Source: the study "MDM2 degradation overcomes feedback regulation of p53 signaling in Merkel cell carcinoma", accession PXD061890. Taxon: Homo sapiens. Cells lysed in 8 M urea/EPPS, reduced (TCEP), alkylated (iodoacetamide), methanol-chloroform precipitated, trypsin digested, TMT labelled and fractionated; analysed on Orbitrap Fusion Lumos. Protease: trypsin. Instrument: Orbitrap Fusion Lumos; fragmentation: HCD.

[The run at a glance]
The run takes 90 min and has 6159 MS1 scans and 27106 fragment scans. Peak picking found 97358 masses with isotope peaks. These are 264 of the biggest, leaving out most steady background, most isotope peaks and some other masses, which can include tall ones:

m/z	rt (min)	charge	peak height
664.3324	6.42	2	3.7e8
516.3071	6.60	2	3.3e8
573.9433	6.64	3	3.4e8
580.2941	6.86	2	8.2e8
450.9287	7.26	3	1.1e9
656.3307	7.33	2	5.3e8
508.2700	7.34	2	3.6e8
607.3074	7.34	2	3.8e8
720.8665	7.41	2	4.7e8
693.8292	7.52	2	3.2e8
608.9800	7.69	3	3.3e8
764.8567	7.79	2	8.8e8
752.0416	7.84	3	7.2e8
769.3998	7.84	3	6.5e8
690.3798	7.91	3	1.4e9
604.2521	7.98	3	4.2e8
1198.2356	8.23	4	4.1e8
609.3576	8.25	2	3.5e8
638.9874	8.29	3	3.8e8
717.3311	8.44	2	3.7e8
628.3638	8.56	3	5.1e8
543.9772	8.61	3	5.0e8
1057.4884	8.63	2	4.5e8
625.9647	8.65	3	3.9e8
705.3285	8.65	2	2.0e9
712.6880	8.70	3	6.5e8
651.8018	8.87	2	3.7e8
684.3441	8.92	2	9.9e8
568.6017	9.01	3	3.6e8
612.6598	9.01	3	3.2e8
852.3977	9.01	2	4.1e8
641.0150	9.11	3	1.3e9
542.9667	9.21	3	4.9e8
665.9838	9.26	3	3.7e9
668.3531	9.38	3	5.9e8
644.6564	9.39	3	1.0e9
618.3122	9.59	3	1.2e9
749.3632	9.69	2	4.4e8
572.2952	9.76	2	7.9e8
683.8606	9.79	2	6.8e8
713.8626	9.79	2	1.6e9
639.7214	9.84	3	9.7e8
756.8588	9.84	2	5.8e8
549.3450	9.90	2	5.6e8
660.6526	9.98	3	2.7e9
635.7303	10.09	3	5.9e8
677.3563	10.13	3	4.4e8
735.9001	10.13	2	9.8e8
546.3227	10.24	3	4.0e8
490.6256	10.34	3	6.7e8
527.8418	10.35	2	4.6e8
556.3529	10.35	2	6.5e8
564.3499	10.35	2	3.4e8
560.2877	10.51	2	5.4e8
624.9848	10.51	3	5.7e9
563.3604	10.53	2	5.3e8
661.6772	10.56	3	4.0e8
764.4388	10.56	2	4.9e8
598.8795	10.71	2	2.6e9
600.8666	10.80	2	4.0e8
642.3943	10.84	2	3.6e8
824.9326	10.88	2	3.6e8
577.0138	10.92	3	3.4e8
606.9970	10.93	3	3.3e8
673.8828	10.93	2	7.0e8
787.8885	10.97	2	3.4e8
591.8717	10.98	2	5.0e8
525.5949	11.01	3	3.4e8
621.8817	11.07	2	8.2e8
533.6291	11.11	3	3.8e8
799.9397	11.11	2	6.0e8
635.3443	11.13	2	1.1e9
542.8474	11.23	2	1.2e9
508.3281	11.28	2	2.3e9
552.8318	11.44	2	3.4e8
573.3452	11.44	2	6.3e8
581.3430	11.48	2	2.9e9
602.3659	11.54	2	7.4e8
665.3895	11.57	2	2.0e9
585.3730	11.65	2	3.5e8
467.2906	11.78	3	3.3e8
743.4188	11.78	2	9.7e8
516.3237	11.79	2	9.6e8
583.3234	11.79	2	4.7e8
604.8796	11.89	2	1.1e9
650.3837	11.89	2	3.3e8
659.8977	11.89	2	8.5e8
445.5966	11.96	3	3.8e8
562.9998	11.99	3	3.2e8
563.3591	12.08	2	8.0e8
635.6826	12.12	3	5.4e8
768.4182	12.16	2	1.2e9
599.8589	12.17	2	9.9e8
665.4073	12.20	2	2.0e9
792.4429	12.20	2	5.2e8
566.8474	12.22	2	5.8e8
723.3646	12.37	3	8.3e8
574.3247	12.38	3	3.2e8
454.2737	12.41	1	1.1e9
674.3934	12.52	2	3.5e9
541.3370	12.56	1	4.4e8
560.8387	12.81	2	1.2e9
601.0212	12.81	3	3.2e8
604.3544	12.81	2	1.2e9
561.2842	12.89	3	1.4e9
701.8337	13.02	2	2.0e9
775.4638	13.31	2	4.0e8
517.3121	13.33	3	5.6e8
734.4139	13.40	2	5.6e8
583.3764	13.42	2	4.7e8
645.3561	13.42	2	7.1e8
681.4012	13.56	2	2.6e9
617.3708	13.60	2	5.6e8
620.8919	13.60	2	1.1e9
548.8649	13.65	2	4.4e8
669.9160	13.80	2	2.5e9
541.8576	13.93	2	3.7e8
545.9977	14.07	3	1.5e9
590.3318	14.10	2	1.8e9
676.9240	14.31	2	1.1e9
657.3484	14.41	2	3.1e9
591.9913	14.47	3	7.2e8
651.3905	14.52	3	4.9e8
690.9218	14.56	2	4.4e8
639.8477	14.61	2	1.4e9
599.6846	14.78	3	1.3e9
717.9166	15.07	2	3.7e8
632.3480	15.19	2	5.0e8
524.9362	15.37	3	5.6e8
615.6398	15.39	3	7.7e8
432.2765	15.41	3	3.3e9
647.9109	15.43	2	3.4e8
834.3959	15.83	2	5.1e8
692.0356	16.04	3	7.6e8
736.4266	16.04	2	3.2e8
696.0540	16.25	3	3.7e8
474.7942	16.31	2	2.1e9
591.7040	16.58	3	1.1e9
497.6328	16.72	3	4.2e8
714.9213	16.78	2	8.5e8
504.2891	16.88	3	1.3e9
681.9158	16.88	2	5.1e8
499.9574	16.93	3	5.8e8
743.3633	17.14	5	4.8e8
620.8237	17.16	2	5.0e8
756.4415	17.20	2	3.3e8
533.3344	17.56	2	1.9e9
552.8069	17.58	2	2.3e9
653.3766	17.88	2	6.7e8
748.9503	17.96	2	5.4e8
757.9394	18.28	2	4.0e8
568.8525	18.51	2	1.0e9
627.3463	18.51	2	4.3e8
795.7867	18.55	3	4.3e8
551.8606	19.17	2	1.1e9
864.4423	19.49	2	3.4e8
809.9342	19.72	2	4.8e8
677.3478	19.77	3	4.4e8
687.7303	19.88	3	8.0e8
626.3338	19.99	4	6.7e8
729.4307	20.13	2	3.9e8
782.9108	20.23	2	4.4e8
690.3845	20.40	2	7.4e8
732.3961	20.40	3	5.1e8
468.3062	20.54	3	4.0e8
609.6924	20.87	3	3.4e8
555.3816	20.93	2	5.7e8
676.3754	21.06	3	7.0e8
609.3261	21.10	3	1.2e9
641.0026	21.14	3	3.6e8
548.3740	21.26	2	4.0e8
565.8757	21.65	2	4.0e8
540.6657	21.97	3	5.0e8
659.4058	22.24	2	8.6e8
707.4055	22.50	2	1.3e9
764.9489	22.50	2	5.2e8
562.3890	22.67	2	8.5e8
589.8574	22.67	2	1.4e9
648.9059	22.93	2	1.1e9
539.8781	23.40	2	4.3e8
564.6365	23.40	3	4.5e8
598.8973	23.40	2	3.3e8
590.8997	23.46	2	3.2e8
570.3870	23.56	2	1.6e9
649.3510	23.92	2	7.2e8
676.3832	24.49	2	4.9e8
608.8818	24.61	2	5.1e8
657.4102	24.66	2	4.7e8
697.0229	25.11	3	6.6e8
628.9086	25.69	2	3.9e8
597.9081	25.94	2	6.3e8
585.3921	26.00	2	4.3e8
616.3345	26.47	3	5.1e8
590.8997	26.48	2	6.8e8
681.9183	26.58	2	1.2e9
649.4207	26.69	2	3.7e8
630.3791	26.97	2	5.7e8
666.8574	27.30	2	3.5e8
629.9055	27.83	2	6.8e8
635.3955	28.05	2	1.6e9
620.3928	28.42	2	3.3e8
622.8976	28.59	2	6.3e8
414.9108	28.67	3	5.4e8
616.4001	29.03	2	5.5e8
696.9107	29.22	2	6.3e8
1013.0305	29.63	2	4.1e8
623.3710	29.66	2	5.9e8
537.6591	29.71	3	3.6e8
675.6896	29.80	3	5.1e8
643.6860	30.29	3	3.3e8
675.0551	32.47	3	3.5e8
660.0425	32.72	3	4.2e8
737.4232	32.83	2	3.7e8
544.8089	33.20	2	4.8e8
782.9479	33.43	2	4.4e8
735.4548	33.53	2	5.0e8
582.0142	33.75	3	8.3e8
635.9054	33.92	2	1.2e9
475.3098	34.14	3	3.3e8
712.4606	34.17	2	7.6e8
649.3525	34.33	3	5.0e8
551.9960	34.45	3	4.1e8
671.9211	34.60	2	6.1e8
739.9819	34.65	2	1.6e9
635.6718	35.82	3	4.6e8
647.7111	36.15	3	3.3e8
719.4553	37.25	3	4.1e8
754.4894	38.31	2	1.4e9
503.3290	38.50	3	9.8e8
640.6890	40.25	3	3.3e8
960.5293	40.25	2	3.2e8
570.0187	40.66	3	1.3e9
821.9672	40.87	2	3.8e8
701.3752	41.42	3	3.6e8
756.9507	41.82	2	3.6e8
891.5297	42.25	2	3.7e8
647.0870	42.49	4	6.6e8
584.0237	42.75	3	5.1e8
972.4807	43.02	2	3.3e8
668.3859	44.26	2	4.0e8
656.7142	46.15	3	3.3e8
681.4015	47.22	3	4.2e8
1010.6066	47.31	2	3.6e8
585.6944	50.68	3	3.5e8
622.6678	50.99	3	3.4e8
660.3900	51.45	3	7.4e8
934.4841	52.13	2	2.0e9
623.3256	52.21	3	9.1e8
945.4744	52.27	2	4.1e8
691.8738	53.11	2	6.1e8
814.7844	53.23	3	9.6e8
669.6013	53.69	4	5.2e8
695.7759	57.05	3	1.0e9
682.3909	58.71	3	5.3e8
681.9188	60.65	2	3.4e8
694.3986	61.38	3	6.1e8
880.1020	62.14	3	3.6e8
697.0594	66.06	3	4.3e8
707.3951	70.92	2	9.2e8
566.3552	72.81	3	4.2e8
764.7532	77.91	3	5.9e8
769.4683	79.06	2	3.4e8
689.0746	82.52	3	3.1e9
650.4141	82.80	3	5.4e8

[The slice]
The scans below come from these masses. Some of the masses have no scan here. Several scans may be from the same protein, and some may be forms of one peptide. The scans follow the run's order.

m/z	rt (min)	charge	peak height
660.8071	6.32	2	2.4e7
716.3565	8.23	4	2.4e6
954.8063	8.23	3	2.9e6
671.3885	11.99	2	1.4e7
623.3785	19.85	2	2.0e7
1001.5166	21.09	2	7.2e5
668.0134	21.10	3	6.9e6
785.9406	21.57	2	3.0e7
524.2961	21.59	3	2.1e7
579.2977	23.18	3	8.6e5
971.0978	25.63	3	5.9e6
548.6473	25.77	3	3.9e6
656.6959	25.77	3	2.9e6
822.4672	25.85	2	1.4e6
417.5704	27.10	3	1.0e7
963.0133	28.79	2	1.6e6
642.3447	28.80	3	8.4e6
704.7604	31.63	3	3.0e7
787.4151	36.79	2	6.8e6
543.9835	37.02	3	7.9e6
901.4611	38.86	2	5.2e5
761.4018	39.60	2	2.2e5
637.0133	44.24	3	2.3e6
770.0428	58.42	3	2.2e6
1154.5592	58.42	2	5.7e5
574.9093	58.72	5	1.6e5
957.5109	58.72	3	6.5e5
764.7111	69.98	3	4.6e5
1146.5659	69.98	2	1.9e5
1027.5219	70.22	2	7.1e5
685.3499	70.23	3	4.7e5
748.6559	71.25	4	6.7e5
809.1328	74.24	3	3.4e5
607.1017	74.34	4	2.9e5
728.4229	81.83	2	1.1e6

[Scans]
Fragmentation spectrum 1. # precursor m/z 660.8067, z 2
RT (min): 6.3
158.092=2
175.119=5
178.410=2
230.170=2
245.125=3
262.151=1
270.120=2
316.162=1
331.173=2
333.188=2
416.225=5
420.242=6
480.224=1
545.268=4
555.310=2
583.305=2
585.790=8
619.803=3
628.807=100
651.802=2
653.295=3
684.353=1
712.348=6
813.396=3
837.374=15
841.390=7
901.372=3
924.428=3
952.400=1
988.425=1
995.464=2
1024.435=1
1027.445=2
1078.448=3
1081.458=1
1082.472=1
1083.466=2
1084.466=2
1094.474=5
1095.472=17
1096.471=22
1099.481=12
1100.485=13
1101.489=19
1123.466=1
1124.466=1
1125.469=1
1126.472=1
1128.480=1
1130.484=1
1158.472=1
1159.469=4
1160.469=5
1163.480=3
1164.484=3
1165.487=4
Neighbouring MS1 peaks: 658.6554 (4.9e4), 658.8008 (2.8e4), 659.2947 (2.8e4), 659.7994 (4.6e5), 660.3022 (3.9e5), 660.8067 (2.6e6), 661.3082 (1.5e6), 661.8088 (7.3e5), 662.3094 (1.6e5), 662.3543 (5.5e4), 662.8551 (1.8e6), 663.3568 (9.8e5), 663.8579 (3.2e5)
Peptide call: [TMTpro]-DYEEM[Oxidation]ASR (confidence 90%)
Ions assigned:
mz,ion
158.09,y1-NH3
175.12,y1
245.13,y2-NH3
262.15,y2
316.16,y3-NH3
333.19,y3
416.23,y4-CH4SO
420.24,b1
480.22,y4
545.27,y5-CH4SO
555.31,a2
583.31,b2
628.81,precursor-CH4SO++
651.80,precursor-H2O++
684.35,a3
712.35,b3
813.40,a4
837.37,y7-CH4SO
841.39,b4
901.37,y7
924.43,b5-CH4SO
988.43,b5
995.46,b6-CH4SO
1128.48,b7-H2O

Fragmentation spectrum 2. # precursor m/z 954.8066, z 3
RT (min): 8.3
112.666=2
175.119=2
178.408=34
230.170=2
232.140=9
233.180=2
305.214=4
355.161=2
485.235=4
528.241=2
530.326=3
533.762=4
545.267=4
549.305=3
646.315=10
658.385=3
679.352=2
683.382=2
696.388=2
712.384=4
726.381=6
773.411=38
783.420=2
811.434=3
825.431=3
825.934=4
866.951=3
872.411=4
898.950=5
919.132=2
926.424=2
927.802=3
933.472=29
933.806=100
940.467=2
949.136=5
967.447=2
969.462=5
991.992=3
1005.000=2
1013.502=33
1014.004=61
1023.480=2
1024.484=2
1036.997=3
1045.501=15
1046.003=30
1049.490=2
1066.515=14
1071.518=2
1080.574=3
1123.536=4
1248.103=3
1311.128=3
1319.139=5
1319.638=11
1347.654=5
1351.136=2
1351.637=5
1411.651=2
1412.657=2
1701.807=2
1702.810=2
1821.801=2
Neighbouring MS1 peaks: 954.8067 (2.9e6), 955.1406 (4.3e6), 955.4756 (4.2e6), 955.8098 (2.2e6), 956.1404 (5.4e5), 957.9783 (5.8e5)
Peptide call: [TMTpro]-PQQDPARPQEPTM[Oxidation]PPPETPSEGR (confidence 99%)
Ions assigned:
mz,ion
175.12,y1
232.14,y2
305.21,tag ion
355.16,internal-PQE
485.24,y9++
528.24,y5-NH3
530.33,b2
533.76,y10++
545.27,y5
549.31,b7++
646.32,y6
658.39,b3
679.35,internal-PARPQE
726.38,b10++
773.41,b4
825.43,b12++
825.93,b12++ M+1
872.41,y8
898.95,b13++
933.47,precursor-CH4SO+++
949.14,precursor-NH3+++
969.46,y9
1013.50,y19-CH4SO++
1014.00,y19-CH4SO++ M+1
1037.00,y19-NH3++
1045.50,y19++
1046.00,y19++ M+1
1049.49,y10-NH3
1066.52,y10
1080.57,b7-NH3
1347.65,y13-CH4SO
1411.65,y13
1412.66,y13 M+1
1701.81,y16-CH4SO
1702.81,y16-CH4SO M+1

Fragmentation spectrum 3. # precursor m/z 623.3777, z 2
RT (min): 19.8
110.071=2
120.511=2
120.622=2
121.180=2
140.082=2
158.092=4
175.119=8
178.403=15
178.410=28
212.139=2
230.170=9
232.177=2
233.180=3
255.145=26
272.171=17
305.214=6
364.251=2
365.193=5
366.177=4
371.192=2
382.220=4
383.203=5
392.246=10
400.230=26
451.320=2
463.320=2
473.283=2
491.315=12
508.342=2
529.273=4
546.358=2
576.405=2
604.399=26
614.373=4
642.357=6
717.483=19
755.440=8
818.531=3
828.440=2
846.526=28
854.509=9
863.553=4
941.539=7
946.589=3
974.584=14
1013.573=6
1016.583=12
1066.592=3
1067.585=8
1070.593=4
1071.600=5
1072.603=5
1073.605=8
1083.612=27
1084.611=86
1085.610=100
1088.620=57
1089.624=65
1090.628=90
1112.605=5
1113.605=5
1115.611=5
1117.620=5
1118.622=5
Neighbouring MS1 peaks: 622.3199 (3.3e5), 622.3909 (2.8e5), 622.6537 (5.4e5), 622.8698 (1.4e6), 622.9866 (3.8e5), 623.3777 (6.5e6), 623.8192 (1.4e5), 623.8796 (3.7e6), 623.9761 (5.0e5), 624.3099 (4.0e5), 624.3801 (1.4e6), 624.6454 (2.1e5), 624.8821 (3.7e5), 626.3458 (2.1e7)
Peptide call: [TMTpro]-SVLLEQPR (confidence 99%)
Ions assigned:
mz,ion
158.09,y1-NH3
175.12,y1
255.15,y2-NH3
272.17,y2
305.21,tag ion
364.25,a1
371.19,internal-LEQ
382.22,y3-H2O
383.20,y3-NH3
392.25,b1
400.23,y3
463.32,a2
491.32,b2
529.27,y4
576.41,a3
604.40,b3
614.37,precursor-H2O++
642.36,y5
717.48,b4
755.44,y6
818.53,a5
846.53,b5
854.51,y7
946.59,a6
974.58,b6

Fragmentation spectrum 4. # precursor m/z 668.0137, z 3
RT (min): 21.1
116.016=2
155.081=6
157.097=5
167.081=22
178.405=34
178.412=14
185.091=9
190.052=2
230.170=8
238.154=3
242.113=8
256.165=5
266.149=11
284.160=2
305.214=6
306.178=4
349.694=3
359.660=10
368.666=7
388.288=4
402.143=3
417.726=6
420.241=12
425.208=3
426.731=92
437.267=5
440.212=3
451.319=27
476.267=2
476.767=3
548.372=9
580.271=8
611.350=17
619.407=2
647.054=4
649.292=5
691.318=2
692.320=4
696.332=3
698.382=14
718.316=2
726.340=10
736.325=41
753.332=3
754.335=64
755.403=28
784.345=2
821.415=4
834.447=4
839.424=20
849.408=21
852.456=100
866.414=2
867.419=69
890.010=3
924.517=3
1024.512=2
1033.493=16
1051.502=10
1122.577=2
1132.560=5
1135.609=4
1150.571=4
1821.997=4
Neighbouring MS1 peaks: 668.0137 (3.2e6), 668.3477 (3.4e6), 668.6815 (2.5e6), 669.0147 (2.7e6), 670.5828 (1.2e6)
Peptide call: [TMTpro]-DC[Carbamidomethyl]SSIPSVPGSC[Carbamidomethyl]K[TMTpro] (confidence 99%)
Ions assigned:
mz,ion
155.08,internal-PG
157.10,internal-PS-CO
167.08,internal-PS-H2O
185.09,internal-PS
242.11,internal-PGS
266.15,internal-PSV-H2O
284.16,internal-PSV
305.21,tag ion
306.18,y2++
349.69,y3++
402.14,internal-PGSC[Carbamidomethyl]
417.73,y5-H2O++
420.24,b1
426.73,y5++
451.32,y1
476.27,y6++
476.77,y6++ M+1
580.27,b2
611.35,y2
649.29,b3-H2O
698.38,y3
726.34,a4
736.33,b4-H2O
754.34,b4
755.40,y4
834.45,y5-H2O
839.42,a5
849.41,b5-H2O
852.46,y5
867.42,b5
1033.49,b7-H2O
1051.50,b7
1122.58,a8
1132.56,b8-H2O
1135.61,y8
1150.57,b8

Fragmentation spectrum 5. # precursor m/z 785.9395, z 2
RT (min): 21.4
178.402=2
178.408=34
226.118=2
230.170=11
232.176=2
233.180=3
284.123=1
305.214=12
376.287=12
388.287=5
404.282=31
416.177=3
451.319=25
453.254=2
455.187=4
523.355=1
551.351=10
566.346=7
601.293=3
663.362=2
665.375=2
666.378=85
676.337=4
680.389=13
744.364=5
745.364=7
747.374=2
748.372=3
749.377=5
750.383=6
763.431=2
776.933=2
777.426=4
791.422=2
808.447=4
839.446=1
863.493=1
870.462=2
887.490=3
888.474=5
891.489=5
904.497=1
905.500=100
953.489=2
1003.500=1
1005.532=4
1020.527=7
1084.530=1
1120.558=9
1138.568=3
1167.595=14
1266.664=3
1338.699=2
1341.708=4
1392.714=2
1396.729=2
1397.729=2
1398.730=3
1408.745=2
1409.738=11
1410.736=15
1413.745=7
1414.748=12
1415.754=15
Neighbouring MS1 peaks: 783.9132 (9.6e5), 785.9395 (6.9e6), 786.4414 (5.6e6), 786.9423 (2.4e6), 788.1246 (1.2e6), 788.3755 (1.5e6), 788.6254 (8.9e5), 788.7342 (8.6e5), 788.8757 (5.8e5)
Peptide call: [TMTpro]-VFDPQNDK[TMTpro] (confidence 99%)
Ions assigned:
mz,ion
226.12,internal-PQ
305.21,tag ion
376.29,a1
404.28,b1
451.32,y1
453.25,y5++
455.19,internal-DPQN
523.36,a2
551.35,b2
566.35,y2
663.36,y3-NH3
666.38,b3
680.39,y3
763.43,b4
776.93,precursor-H2O++
777.43,precursor-NH3++
791.42,y4-NH3
808.45,y4
863.49,a5
887.49,y5-H2O
888.47,y5-NH3
891.49,b5
905.50,y5
1003.50,y6-NH3
1005.53,b6
1020.53,y6
1120.56,b7
1167.60,y7

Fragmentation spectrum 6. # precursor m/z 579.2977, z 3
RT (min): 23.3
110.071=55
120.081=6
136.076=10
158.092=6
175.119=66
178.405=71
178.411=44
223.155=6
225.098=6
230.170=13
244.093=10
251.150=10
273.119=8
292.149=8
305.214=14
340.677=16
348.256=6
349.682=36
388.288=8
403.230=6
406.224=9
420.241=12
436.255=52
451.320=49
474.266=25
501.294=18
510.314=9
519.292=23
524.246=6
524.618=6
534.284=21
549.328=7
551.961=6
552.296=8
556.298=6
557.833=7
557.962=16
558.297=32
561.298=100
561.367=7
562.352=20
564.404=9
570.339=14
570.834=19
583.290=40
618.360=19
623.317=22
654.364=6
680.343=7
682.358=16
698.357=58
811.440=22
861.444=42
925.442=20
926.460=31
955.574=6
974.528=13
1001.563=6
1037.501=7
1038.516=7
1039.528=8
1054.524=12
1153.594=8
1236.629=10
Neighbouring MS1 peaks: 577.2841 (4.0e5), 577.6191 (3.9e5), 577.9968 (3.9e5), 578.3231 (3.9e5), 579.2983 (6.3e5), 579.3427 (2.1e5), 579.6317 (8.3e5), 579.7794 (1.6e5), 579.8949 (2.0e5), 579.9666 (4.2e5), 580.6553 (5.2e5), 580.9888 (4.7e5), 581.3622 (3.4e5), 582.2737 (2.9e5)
Peptide call: [TMTpro]-MM[Oxidation]VQDLHSALDR (confidence 98%)
Ions assigned:
mz,ion
110.07,imm. H
158.09,y1-NH3
175.12,y1
223.16,internal-LH-CO
225.10,internal-HS
244.09,internal-QD
251.15,internal-LH
273.12,y2-NH3
305.21,tag ion
340.68,y6-H2O++
349.68,y6++
403.23,y3
406.22,y7++
436.26,b1
474.27,y4
519.29,b2-CH4SO
557.96,precursor-CH4SO+++
561.30,y5
583.29,b2
618.36,b3-CH4SO
654.36,a3
680.34,y6-H2O
682.36,b3
698.36,y6
811.44,y7
861.44,b5-CH4SO
925.44,b5
926.46,y8
974.53,b6-CH4SO
1037.50,y9-NH3
1054.52,y9
1153.59,y10
1236.63,y11-CH4SO

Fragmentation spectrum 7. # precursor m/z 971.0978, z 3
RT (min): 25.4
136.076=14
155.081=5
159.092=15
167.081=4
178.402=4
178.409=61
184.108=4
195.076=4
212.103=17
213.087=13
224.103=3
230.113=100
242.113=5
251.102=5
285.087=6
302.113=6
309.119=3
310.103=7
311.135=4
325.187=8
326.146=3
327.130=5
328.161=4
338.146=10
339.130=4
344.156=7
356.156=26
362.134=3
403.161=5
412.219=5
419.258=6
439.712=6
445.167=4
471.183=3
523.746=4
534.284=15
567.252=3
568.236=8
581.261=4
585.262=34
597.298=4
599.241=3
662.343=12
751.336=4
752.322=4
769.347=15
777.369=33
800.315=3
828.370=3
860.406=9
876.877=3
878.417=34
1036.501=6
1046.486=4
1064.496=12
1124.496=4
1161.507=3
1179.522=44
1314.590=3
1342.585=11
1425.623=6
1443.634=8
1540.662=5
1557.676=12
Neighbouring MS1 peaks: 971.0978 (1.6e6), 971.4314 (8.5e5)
Peptide call: no peptide assigned

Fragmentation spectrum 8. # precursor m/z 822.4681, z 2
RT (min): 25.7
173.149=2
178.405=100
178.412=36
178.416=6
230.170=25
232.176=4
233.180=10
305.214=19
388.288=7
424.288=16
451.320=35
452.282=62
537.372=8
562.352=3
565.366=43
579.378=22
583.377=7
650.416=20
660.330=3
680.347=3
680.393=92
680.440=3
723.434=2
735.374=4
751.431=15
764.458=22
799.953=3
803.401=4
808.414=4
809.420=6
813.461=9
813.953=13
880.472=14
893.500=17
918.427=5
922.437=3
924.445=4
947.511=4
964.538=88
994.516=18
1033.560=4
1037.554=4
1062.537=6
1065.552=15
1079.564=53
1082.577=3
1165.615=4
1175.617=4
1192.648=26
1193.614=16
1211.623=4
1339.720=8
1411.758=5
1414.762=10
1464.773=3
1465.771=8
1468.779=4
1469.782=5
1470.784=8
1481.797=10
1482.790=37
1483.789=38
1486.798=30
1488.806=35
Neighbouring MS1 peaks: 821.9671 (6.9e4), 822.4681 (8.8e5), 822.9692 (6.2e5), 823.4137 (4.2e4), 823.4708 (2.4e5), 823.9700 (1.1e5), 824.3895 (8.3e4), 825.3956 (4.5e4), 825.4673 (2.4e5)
Peptide call: [TMTpro]-FLN[Deamidated]AENAQK[TMTpro] (confidence 99%)
Ions assigned:
mz,ion
305.21,tag ion
424.29,a1
451.32,y1
452.28,b1
537.37,a2
562.35,y2-NH3
565.37,b2
579.38,y2
650.42,y3
680.39,b3
723.43,a4
751.43,b4
764.46,y4
813.46,precursor-H2O++
813.95,precursor-NH3++
880.47,b5
893.50,y5
947.51,y6-NH3
964.54,y6
994.52,b6
1037.55,a7
1062.54,y7-NH3
1065.55,b7
1079.56,y7
1165.62,a8
1192.65,y8
1193.61,b8

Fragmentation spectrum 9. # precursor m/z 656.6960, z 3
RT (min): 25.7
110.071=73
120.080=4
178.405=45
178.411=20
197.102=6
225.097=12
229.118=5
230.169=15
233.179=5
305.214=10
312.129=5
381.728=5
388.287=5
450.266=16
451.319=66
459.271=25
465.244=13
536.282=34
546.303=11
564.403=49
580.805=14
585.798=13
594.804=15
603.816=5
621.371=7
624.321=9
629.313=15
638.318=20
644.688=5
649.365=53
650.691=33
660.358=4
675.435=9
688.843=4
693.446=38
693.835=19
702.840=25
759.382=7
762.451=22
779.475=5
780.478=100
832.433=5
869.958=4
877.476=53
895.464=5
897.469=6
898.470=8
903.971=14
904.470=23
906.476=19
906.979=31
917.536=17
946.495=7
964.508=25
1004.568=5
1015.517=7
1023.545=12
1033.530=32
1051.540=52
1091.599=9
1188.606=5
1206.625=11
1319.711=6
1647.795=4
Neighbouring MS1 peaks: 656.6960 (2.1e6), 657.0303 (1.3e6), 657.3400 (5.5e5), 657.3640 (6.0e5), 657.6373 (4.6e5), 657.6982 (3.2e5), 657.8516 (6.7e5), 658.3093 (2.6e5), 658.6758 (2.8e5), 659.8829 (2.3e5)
Peptide call: [TMTpro]-C[Carbamidomethyl]ALLDSSHSELK[TMTpro] (confidence 99%)
Ions assigned:
mz,ion
110.07,imm. H
197.10,internal-SH-CO
225.10,internal-SH
229.12,internal-LD
305.21,tag ion
312.13,internal-SSH
450.27,y5-H2O++
451.32,y1
459.27,y5++
465.24,b1
536.28,b2
546.30,y7++
564.40,y2
585.80,b8-H2O++
594.80,b8++
603.82,y8++
621.37,a3
629.31,b9-H2O++
638.32,b9++
649.37,b3
650.69,precursor-H2O+++
660.36,y9++
675.44,y3-H2O
693.45,y3
693.84,b10-H2O++
702.84,b10++
759.38,b11++
762.45,b4
780.48,y4
877.48,b5
917.54,y5
946.50,b6-H2O
964.51,b6
1004.57,y6
1023.55,a7
1033.53,b7-H2O
1051.54,b7
1091.60,y7
1188.61,b8
1206.63,y8
1319.71,y9

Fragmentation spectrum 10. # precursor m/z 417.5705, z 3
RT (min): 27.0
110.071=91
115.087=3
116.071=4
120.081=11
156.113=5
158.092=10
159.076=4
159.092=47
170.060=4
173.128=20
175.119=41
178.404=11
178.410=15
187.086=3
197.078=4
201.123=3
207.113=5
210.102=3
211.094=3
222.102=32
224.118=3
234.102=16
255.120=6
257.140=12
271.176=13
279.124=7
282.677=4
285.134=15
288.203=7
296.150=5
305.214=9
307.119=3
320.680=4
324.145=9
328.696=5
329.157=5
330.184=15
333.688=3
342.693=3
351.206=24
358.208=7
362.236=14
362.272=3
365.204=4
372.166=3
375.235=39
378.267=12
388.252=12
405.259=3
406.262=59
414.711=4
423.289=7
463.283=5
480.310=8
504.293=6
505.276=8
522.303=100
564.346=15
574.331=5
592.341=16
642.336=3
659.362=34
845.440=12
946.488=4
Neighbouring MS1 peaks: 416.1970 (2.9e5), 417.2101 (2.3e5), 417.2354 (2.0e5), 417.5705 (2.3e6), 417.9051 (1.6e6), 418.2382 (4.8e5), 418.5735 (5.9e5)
Peptide call: [TMTpro]-TWHFSIR (confidence 99%)
Ions assigned:
mz,ion
110.07,imm. H
120.08,imm. F
158.09,y1-NH3
159.09,imm. W
173.13,internal-SI-CO
175.12,y1
201.12,internal-SI
257.14,internal-HF-CO
271.18,y2-NH3
285.13,internal-HF
288.20,y2
296.15,internal-WH-CO
305.21,tag ion
324.15,internal-WH
330.18,y5++
358.21,y3-NH3
365.20,b3++
372.17,internal-HFS
375.24,y3
378.27,a1
406.26,b1
414.71,y6-NH3++
504.29,y4-H2O
505.28,y4-NH3
522.30,y4
564.35,a2
574.33,b2-H2O
592.34,b2
642.34,y5-NH3
659.36,y5
845.44,y6

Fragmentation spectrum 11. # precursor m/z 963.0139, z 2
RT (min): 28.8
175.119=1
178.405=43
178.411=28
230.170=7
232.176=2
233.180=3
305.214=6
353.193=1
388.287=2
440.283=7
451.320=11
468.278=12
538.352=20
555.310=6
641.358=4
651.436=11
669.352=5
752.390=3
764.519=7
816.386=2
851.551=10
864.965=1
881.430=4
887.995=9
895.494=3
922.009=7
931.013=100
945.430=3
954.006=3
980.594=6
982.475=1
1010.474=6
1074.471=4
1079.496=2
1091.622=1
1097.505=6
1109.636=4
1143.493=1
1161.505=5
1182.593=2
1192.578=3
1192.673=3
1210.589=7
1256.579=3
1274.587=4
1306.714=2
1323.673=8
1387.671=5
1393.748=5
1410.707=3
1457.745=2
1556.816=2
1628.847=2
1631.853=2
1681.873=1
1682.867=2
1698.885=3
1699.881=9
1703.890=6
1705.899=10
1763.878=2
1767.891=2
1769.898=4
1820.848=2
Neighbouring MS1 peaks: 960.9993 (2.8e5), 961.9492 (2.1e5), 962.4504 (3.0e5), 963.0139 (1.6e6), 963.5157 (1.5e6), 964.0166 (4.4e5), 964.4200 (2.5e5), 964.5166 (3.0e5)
Peptide call: [TMTpro]-YSNM[Oxidation]EESLLSK[TMTpro] (confidence 99%)
Ions assigned:
mz,ion
305.21,tag ion
440.28,a1
451.32,y1
468.28,b1
538.35,y2
555.31,b2
641.36,a3
651.44,y3
669.35,b3
752.39,b4-CH4SO
764.52,y4
816.39,b4
851.55,y5
881.43,b5-CH4SO
931.01,precursor-CH4SO++
945.43,b5
954.01,precursor-H2O++
980.59,y6
1010.47,b6-CH4SO
1074.47,b6
1091.62,y7-H2O
1097.51,b7-CH4SO
1109.64,y7
1143.49,b7-H2O
1161.51,b7
1192.67,y8-CH4SO
1210.59,b8-CH4SO
1256.58,b8-H2O
1274.59,b8
1306.71,y9-CH4SO
1323.67,b9-CH4SO
1387.67,b9
1393.75,y10-CH4SO
1410.71,b10-CH4SO
1457.75,y10

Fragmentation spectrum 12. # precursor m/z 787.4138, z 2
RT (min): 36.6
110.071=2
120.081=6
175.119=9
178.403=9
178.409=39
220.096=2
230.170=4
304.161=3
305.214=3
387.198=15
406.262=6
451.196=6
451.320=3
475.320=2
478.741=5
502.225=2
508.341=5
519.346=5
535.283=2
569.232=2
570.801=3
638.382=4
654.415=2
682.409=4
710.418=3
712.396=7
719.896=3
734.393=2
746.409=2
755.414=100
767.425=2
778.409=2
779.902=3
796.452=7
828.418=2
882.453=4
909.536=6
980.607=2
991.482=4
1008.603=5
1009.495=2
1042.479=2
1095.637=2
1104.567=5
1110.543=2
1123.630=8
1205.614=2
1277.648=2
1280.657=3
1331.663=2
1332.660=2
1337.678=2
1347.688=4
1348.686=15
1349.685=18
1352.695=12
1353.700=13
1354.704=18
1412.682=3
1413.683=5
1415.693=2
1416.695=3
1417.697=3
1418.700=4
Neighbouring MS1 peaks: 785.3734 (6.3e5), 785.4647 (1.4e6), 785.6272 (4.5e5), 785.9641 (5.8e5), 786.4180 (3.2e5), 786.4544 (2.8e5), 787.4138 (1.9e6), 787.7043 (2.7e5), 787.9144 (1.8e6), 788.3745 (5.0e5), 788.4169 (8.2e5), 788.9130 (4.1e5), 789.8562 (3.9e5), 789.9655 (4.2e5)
Peptide call: [TMTpro]-TIYNLVDM[Oxidation]ER (confidence 90%)
Ions assigned:
mz,ion
175.12,y1
304.16,y2
305.21,tag ion
387.20,y3-CH4SO
406.26,b1
451.20,y3
502.23,y4-CH4SO
519.35,b2
654.42,a3
682.41,b3
755.41,precursor-CH4SO++
778.41,precursor-H2O++
796.45,b4
828.42,y7-CH4SO
909.54,b5
980.61,a6
991.48,y8-CH4SO
1008.60,b6
1095.64,a7
1104.57,y9-CH4SO
1123.63,b7

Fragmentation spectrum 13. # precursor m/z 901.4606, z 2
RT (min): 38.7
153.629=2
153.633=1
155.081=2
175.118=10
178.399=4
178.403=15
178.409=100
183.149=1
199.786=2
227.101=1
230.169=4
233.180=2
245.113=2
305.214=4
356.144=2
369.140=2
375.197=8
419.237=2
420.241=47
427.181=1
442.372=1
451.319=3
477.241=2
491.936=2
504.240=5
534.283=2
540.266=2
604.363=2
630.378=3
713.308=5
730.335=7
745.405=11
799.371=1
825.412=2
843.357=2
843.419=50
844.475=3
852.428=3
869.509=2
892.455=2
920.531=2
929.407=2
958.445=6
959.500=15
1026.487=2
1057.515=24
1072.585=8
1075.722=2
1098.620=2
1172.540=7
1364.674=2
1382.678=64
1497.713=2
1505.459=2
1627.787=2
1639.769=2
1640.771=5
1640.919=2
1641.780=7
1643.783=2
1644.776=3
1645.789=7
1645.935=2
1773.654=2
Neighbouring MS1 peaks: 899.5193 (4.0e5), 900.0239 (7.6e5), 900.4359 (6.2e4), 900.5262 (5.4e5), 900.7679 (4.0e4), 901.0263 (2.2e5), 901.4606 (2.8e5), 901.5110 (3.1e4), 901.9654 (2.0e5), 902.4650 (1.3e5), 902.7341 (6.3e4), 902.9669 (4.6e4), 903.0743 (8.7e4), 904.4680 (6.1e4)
Peptide call: [TMTpro]-DPIDVDLPEEAER (confidence 99%)
Ions assigned:
mz,ion
175.12,y1
227.10,internal-PE
305.21,tag ion
356.14,internal-PEE
375.20,y3
420.24,b1
427.18,internal-PEEA
504.24,y4
540.27,internal-PIDVD
630.38,b3
713.31,y6-NH3
730.34,y6
745.41,b4
825.41,y7-H2O
843.42,y7
844.48,b5
892.46,precursor-H2O++
958.45,y8
959.50,b6
1057.52,y9
1072.59,b7
1172.54,y10
1364.67,y12-H2O
1382.68,y12
1627.79,b12

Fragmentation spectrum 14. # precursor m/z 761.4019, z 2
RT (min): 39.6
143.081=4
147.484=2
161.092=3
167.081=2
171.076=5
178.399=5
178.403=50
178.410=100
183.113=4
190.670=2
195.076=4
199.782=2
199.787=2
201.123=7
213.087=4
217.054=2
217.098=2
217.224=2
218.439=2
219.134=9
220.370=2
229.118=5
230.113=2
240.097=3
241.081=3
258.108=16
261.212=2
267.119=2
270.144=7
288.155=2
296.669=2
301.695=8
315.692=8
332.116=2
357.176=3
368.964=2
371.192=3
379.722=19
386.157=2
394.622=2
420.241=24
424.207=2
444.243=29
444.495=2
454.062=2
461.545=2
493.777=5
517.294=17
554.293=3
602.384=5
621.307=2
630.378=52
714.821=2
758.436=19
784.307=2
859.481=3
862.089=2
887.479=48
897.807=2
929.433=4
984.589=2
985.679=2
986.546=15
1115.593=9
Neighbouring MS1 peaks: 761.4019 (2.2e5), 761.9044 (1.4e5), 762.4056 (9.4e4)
Peptide call: [TMTpro]-DPIQEVETSTV (confidence 99%)
Ions assigned:
mz,ion
201.12,y2-H2O
219.13,y2
288.16,y3-H2O
357.18,internal-QEV
371.19,internal-IQE
420.24,b1
517.29,b2
602.38,a3
630.38,b3
758.44,b4
859.48,a5
887.48,b5
986.55,b6
1115.59,b7

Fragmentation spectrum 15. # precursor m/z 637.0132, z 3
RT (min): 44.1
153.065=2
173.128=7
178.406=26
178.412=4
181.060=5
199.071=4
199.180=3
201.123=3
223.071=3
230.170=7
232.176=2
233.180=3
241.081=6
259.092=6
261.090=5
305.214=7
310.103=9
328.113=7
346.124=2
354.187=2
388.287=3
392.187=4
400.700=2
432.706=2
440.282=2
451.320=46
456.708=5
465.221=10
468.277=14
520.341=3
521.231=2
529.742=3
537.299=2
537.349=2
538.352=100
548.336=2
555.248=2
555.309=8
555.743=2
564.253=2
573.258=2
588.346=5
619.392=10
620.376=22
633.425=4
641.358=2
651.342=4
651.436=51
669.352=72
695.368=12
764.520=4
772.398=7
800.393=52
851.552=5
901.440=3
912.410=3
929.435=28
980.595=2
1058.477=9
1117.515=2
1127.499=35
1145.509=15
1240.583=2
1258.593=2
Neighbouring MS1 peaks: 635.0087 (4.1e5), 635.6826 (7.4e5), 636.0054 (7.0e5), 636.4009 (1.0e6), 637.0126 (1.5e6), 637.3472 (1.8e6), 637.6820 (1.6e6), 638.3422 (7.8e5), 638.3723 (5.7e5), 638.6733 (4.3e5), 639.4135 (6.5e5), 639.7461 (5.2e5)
Against scan 11, this peptide measures about 16.00 Da lighter. The peaks in common include that scan's b2, b3, y1, y2, y3, y4, y5 and y6. Moved by the same mass: that scan's b4 to 800.39, b5 to 929.44, b6 to 1058.48, b7 to 1145.51, b8 to 1258.59.
Peptide call: [TMTpro]-YSNMEESLLSK[TMTpro] (confidence 99%)
Ions assigned:
mz,ion
173.13,internal-SL-CO
201.12,internal-SL
241.08,internal-EE-H2O
259.09,internal-EE
261.09,internal-ME
305.21,tag ion
328.11,internal-EES-H2O
346.12,internal-EES
440.28,a1
451.32,y1
468.28,b1
520.34,y2-H2O
537.30,b2-H2O
538.35,y2
555.31,b2
633.43,y3-H2O
641.36,a3
651.34,b3-H2O
651.44,y3
669.35,b3
764.52,y4
772.40,a4
800.39,b4
851.55,y5
901.44,a5
912.41,b5-NH3
929.44,b5
980.60,y6
1058.48,b6
1117.52,a7
1127.50,b7-H2O
1145.51,b7
1240.58,b8-H2O
1258.59,b8

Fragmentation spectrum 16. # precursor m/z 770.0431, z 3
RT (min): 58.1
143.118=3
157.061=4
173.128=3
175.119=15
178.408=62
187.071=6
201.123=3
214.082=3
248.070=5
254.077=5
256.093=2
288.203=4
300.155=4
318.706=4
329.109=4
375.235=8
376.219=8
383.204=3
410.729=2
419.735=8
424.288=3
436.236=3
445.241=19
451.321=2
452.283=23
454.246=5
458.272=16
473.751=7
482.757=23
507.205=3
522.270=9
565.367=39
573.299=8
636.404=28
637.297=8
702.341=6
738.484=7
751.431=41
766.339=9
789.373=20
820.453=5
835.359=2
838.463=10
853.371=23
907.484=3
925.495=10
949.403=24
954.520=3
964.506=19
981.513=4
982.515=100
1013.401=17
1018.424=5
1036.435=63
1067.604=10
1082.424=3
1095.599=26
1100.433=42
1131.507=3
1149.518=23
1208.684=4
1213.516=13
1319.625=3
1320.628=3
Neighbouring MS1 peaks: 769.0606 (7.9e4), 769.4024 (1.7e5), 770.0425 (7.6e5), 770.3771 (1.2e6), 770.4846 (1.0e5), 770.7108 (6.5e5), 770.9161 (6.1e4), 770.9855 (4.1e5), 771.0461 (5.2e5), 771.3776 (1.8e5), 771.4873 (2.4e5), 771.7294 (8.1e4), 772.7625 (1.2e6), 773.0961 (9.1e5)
Peptide call: [TMTpro]-FLADSSGLLSC[Carbamidomethyl]SEDM[Oxidation]SIR (confidence 99%)
Ions assigned:
mz,ion
173.13,internal-LS-CO
175.12,y1
187.07,internal-AD
201.12,internal-LS
248.07,internal-SC[Carbamidomethyl]
288.20,y2
300.16,internal-LAD
375.24,y3
424.29,a1
452.28,b1
458.27,y4-CH4SO
507.21,y8++
522.27,y4
565.37,b2
573.30,y5-CH4SO
636.40,b3
637.30,y5
702.34,y6-CH4SO
751.43,b4
766.34,y6
789.37,y7-CH4SO
820.45,b5-H2O
835.36,y7-H2O
838.46,b5
853.37,y7
907.48,b6-H2O
925.50,b6
949.40,y8-CH4SO
954.52,a7
964.51,b7-H2O
982.52,b7
1013.40,y8
1036.44,y9-CH4SO
1067.60,a8
1082.42,y9-H2O
1095.60,b8
1100.43,y9
1149.52,y10-CH4SO
1208.68,b9
1213.52,y10
1319.63,y12-CH4SO
1320.63,y12-CH4SO M+1

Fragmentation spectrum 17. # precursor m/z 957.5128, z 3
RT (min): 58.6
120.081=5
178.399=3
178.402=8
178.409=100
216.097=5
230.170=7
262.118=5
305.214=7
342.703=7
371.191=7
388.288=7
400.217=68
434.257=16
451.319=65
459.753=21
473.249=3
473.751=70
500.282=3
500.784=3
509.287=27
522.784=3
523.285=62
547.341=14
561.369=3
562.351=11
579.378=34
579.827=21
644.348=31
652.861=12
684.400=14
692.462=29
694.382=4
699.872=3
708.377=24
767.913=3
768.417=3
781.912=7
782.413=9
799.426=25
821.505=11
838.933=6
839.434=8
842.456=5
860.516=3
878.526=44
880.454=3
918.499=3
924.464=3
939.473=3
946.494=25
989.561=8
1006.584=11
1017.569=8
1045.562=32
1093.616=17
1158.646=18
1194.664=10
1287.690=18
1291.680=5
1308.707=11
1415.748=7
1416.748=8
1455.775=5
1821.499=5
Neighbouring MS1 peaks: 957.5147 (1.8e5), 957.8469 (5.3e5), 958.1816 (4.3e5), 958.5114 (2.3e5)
Peptide call: [TMTpro]-EIHDFVLEQFNTSQGELQK[TMTpro] (confidence 99%)
Ions assigned:
mz,ion
120.08,imm. F
216.10,internal-NT
262.12,internal-FN
305.21,tag ion
342.70,b3++
371.19,internal-LEQ
400.22,b4++
434.26,b1
451.32,y1
473.75,b5++
523.29,b6++
547.34,b2
561.37,y2-H2O
562.35,y2-NH3
579.38,y2
579.83,b7++
644.35,b8++
684.40,b3
692.46,y3
708.38,b9++
781.91,b10++
782.41,b10++ M+1
799.43,b4
821.51,y4
838.93,b11++
839.43,b11++ M+1
860.52,y5-H2O
878.53,y5
880.45,b12-H2O++
918.50,a5
924.46,b13-NH3++
946.49,b5
989.56,y6-NH3
1006.58,y6
1017.57,a6
1045.56,b6
1093.62,y7
1158.65,b7
1194.66,y8
1287.69,b8
1291.68,y9-NH3
1308.71,y9
1415.75,b9
1416.75,b9 M+1
1455.78,y10

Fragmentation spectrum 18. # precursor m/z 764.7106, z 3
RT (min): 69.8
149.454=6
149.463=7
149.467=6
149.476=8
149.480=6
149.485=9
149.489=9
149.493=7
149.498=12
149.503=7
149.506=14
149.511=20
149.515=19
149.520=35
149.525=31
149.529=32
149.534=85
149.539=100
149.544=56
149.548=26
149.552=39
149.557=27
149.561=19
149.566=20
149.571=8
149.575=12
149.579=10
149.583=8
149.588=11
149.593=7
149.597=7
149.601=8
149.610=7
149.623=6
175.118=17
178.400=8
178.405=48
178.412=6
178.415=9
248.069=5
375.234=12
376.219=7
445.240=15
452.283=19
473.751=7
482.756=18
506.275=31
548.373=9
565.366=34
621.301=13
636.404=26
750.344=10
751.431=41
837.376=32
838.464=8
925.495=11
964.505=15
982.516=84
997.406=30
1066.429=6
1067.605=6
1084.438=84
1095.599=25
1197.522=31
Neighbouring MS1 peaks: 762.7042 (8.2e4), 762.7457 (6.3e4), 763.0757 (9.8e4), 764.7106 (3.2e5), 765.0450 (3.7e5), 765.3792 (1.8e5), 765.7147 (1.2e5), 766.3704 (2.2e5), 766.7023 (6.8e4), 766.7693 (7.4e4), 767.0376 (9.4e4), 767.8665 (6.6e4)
Relative to scan 16, this peptide measures about 16.00 Da lighter. Shared peaks include that scan's b3, b4, b5, b6, b7, b8, y1 and y3. Shifted by that mass: scan 16's y4 to 506.28, y5 to 621.30, y6 to 750.34, y7 to 837.38, y8 to 997.41.
Peptide call: [TMTpro]-FLADSSGLLSC[Carbamidomethyl]SEDMSIR (confidence 99%)
Ions assigned:
mz,ion
175.12,y1
375.23,y3
452.28,b1
506.28,y4
565.37,b2
621.30,y5
636.40,b3
750.34,y6
751.43,b4
837.38,y7
838.46,b5
925.50,b6
964.51,b7-H2O
982.52,b7
997.41,y8
1066.43,y9-H2O
1067.61,a8
1084.44,y9
1095.60,b8
1197.52,y10

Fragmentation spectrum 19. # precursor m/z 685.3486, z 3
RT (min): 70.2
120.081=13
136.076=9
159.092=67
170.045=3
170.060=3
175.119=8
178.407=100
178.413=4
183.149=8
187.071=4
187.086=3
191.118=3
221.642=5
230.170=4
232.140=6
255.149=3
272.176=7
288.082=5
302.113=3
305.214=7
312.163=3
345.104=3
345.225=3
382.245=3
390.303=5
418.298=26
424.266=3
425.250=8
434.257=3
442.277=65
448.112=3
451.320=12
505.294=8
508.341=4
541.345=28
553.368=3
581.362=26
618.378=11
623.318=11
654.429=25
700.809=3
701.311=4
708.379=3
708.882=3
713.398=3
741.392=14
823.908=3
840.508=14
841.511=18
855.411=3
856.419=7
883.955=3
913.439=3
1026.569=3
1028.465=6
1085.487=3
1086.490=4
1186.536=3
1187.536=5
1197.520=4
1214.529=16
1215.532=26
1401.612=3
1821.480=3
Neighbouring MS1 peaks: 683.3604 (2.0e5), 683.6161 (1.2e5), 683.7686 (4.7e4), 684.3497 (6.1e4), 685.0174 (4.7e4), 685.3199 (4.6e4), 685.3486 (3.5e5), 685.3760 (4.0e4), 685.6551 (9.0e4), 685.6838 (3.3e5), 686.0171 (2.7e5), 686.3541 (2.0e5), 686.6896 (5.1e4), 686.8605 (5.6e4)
Peptide call: [TMTpro]-LYC[Carbamidomethyl]N[Deamidated]GDGEWLVPIGR (confidence 99%)
Ions assigned:
mz,ion
136.08,imm. Y
159.09,imm. W
175.12,y1
187.07,internal-GE
221.64,y4++
232.14,y2
288.08,internal-N[Deamidated]GD
305.21,tag ion
345.10,internal-N[Deamidated]GDG
345.23,y3
390.30,a1
418.30,b1
424.27,y4-H2O
425.25,y4-NH3
442.28,y4
448.11,internal-C[Carbamidomethyl]N[Deamidated]GD
541.35,y5
553.37,a2
581.36,b2
654.43,y6
713.40,a3
741.39,b3
840.51,y7
856.42,b4
913.44,b5
1026.57,y9
1028.47,b6
1085.49,b7
1086.49,b7 M+1
1186.54,a8
1214.53,b8

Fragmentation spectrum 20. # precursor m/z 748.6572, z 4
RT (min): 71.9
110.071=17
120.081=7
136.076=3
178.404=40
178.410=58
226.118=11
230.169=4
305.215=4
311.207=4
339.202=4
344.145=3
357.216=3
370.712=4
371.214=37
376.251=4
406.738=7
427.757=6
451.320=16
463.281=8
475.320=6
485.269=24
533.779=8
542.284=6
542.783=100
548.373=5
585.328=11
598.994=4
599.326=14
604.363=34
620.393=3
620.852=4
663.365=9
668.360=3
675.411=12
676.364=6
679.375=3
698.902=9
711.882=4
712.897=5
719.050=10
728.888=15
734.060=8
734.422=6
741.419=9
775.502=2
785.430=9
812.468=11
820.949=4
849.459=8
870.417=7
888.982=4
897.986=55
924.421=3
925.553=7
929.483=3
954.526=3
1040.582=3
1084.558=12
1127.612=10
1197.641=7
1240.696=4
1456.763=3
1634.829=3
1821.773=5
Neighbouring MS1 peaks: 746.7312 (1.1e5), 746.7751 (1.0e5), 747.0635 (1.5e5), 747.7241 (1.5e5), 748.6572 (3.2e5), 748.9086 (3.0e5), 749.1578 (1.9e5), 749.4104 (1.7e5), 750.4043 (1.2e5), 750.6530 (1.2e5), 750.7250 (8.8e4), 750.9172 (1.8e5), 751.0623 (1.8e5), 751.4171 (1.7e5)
Peptide call: [TMTpro]-AVEHLDDLPGALSELSDLHAH[Oxidation]K[TMTpro] (confidence 65%)
Ions assigned:
mz,ion
110.07,imm. H
226.12,internal-PGA
305.22,tag ion
339.20,internal-LPGA
344.15,internal-LDD
371.21,b4++
376.25,b1
406.74,y4++
427.76,b5++
451.32,y1
463.28,y5++
475.32,b2
485.27,b6++
533.78,b7-H2O++
542.78,b7++
598.99,y14+++
599.33,b8++
604.36,b3
620.85,y8++
675.41,y3
676.36,b10++
711.88,b11++
728.89,y10++
741.42,b4
785.43,y11++
812.47,y4
820.95,y12++
849.46,y13++
888.98,y14-H2O++
897.99,y14++
925.55,y5
954.53,y15++
1040.58,y6
1084.56,b7
1127.61,y7
1197.64,b8
1240.70,y8
1456.76,y10

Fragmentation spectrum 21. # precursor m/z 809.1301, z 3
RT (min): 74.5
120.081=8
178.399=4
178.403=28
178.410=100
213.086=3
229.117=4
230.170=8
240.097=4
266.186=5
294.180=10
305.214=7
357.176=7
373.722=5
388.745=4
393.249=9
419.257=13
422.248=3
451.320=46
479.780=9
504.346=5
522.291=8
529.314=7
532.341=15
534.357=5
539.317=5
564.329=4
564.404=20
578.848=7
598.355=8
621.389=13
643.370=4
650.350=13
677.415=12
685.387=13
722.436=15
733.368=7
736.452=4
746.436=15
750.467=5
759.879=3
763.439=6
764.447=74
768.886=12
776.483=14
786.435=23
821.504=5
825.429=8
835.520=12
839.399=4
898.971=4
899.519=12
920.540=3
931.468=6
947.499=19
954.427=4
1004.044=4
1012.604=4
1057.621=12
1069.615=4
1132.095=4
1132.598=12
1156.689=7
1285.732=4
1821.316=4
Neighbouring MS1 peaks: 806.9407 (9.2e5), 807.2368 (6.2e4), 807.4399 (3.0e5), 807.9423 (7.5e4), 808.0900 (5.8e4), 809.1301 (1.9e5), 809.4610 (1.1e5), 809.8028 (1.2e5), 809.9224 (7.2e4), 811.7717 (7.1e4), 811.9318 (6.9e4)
Peptide call: [TMTpro]-ATSLSPPVVEQIITSM[Oxidation]K[TMTpro] (confidence 90%)
Ions assigned:
mz,ion
294.18,internal-PPV
305.21,tag ion
357.18,internal-VEQ
393.25,internal-PPVV
451.32,y1
522.29,internal-PPVVE
534.36,y2-CH4SO
564.33,b3
598.36,y2
621.39,y3-CH4SO
650.35,internal-PPVVEQ
677.42,b4
685.39,y3
722.44,y4-CH4SO
736.45,a5
746.44,b5-H2O
764.45,b5
786.44,y4
835.52,y5-CH4SO
899.52,y5
1012.60,y6
1057.62,b8
1156.69,b9
1285.73,b10

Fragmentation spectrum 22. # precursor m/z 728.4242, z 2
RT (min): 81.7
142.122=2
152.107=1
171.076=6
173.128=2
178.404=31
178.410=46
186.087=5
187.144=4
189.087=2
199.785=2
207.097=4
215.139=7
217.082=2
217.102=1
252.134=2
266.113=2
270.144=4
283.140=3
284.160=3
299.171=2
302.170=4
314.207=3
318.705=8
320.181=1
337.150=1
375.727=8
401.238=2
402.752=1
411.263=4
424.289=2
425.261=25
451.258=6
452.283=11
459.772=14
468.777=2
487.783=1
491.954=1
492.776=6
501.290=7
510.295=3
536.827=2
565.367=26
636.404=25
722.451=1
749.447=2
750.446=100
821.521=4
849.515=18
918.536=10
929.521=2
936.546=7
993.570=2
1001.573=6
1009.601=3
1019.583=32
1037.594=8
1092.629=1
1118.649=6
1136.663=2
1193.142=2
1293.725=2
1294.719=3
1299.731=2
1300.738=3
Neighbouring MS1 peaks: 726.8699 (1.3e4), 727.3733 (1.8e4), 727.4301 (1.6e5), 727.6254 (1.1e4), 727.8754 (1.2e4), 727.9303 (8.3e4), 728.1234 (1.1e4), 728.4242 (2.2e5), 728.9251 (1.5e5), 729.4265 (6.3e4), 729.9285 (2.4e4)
Peptide call: [TMTpro]-FLANVSTVLTS (confidence 99%)
Ions assigned:
mz,ion
186.09,internal-AN
187.14,internal-LT-CO
189.09,y2-H2O
207.10,y2
215.14,internal-LT
299.17,internal-LAN
302.17,y3-H2O
314.21,internal-TVL
320.18,y3
401.24,y4-H2O
424.29,a1
452.28,b1
565.37,b2
636.40,b3
722.45,a4
750.45,b4
821.52,a5
849.52,b5
918.54,b6-H2O
936.55,b6
1009.60,a7
1019.58,b7-H2O
1037.59,b7
1118.65,b8-H2O
1136.66,b8

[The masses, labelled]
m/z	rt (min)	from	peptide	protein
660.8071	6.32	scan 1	[TMTpro]-DYEEM[Oxidation]ASR	PML
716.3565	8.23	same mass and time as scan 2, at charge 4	[TMTpro]-PQQDPARPQEPTM[Oxidation]PPPETPSEGR	PML
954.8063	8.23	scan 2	[TMTpro]-PQQDPARPQEPTM[Oxidation]PPPETPSEGR	PML
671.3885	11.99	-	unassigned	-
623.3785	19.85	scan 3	[TMTpro]-SVLLEQPR	INTS13
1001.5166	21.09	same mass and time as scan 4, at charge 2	[TMTpro]-DC[Carbamidomethyl]SSIPSVPGSC[Carbamidomethyl]K[TMTpro]	EPHB2
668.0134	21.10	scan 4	[TMTpro]-DC[Carbamidomethyl]SSIPSVPGSC[Carbamidomethyl]K[TMTpro]	EPHB2
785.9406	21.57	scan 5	[TMTpro]-VFDPQNDK[TMTpro]	ARPC3
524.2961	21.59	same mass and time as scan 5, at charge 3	[TMTpro]-VFDPQNDK[TMTpro]	ARPC3
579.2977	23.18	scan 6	[TMTpro]-MM[Oxidation]VQDLHSALDR	PI4KA
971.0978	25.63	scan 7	unassigned	-
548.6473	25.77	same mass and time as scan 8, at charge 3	[TMTpro]-FLN[Deamidated]AENAQK[TMTpro]	RANBP1
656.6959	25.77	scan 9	[TMTpro]-C[Carbamidomethyl]ALLDSSHSELK[TMTpro]	PML
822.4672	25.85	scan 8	[TMTpro]-FLN[Deamidated]AENAQK[TMTpro]	RANBP1
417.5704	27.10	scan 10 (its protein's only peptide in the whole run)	[TMTpro]-TWHFSIR	LDB1 (rests on one peptide)
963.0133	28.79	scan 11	[TMTpro]-YSNM[Oxidation]EESLLSK[TMTpro]	PI4KA
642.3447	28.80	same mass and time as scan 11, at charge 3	[TMTpro]-YSNM[Oxidation]EESLLSK[TMTpro]	PI4KA
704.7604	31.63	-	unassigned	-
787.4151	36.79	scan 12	[TMTpro]-TIYNLVDM[Oxidation]ER	INTS13
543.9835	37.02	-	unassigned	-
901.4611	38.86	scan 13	[TMTpro]-DPIDVDLPEEAER	PML
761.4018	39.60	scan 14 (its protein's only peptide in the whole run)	[TMTpro]-DPIQEVETSTV	TMEM169 (rests on one peptide)
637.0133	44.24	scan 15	[TMTpro]-YSNMEESLLSK[TMTpro]	PI4KA
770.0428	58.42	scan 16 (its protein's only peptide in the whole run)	[TMTpro]-FLADSSGLLSC[Carbamidomethyl]SEDM[Oxidation]SIR	TAF5L (rests on one peptide)
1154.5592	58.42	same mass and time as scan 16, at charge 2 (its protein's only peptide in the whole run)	[TMTpro]-FLADSSGLLSC[Carbamidomethyl]SEDM[Oxidation]SIR	TAF5L (rests on one peptide)
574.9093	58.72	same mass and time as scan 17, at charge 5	[TMTpro]-EIHDFVLEQFNTSQGELQK[TMTpro]	PI4KA
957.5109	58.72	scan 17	[TMTpro]-EIHDFVLEQFNTSQGELQK[TMTpro]	PI4KA
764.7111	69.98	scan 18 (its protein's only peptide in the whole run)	[TMTpro]-FLADSSGLLSC[Carbamidomethyl]SEDMSIR	TAF5L (rests on one peptide)
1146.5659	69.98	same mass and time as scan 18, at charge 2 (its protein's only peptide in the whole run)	[TMTpro]-FLADSSGLLSC[Carbamidomethyl]SEDMSIR	TAF5L (rests on one peptide)
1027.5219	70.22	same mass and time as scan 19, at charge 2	[TMTpro]-LYC[Carbamidomethyl]N[Deamidated]GDGEWLVPIGR	EPHB2
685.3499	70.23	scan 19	[TMTpro]-LYC[Carbamidomethyl]N[Deamidated]GDGEWLVPIGR	EPHB2
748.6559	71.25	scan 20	[TMTpro]-AVEHLDDLPGALSELSDLHAH[Oxidation]K[TMTpro] (uncertain)	HBA of Bos taurus (or a close relative), a contaminant, if the peptide is right
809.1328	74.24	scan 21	[TMTpro]-ATSLSPPVVEQIITSM[Oxidation]K[TMTpro]	SPTLC2
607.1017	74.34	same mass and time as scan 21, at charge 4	[TMTpro]-ATSLSPPVVEQIITSM[Oxidation]K[TMTpro]	SPTLC2
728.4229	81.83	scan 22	[TMTpro]-FLANVSTVLTS	HBA of Bos taurus (or a close relative), a contaminant

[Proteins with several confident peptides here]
- Scans 1, 2, 9 and 13: 4 peptides of Protein PML (PML, P29590). These scans cover residues 11-33, 215-226, 308-315 and 412-424 of its 882 residues.
- Scans 3 and 12: 2 peptides of Integrator complex subunit 13 (INTS13, Q9NVM9). These scans cover residues 359-366 and 497-506 of its 706 residues.
- Scans 4 and 19: 2 peptides of Ephrin type-B receptor 2 (EPHB2, P29323). These scans cover residues 96-108 and 239-253 of its 1055 residues.
- Scans 6, 11, 15 and 17: 3 peptides of Phosphatidylinositol 4-kinase alpha (PI4KA, P42356). These scans cover residues 197-207, 398-416 and 1172-1183 of its 2102 residues.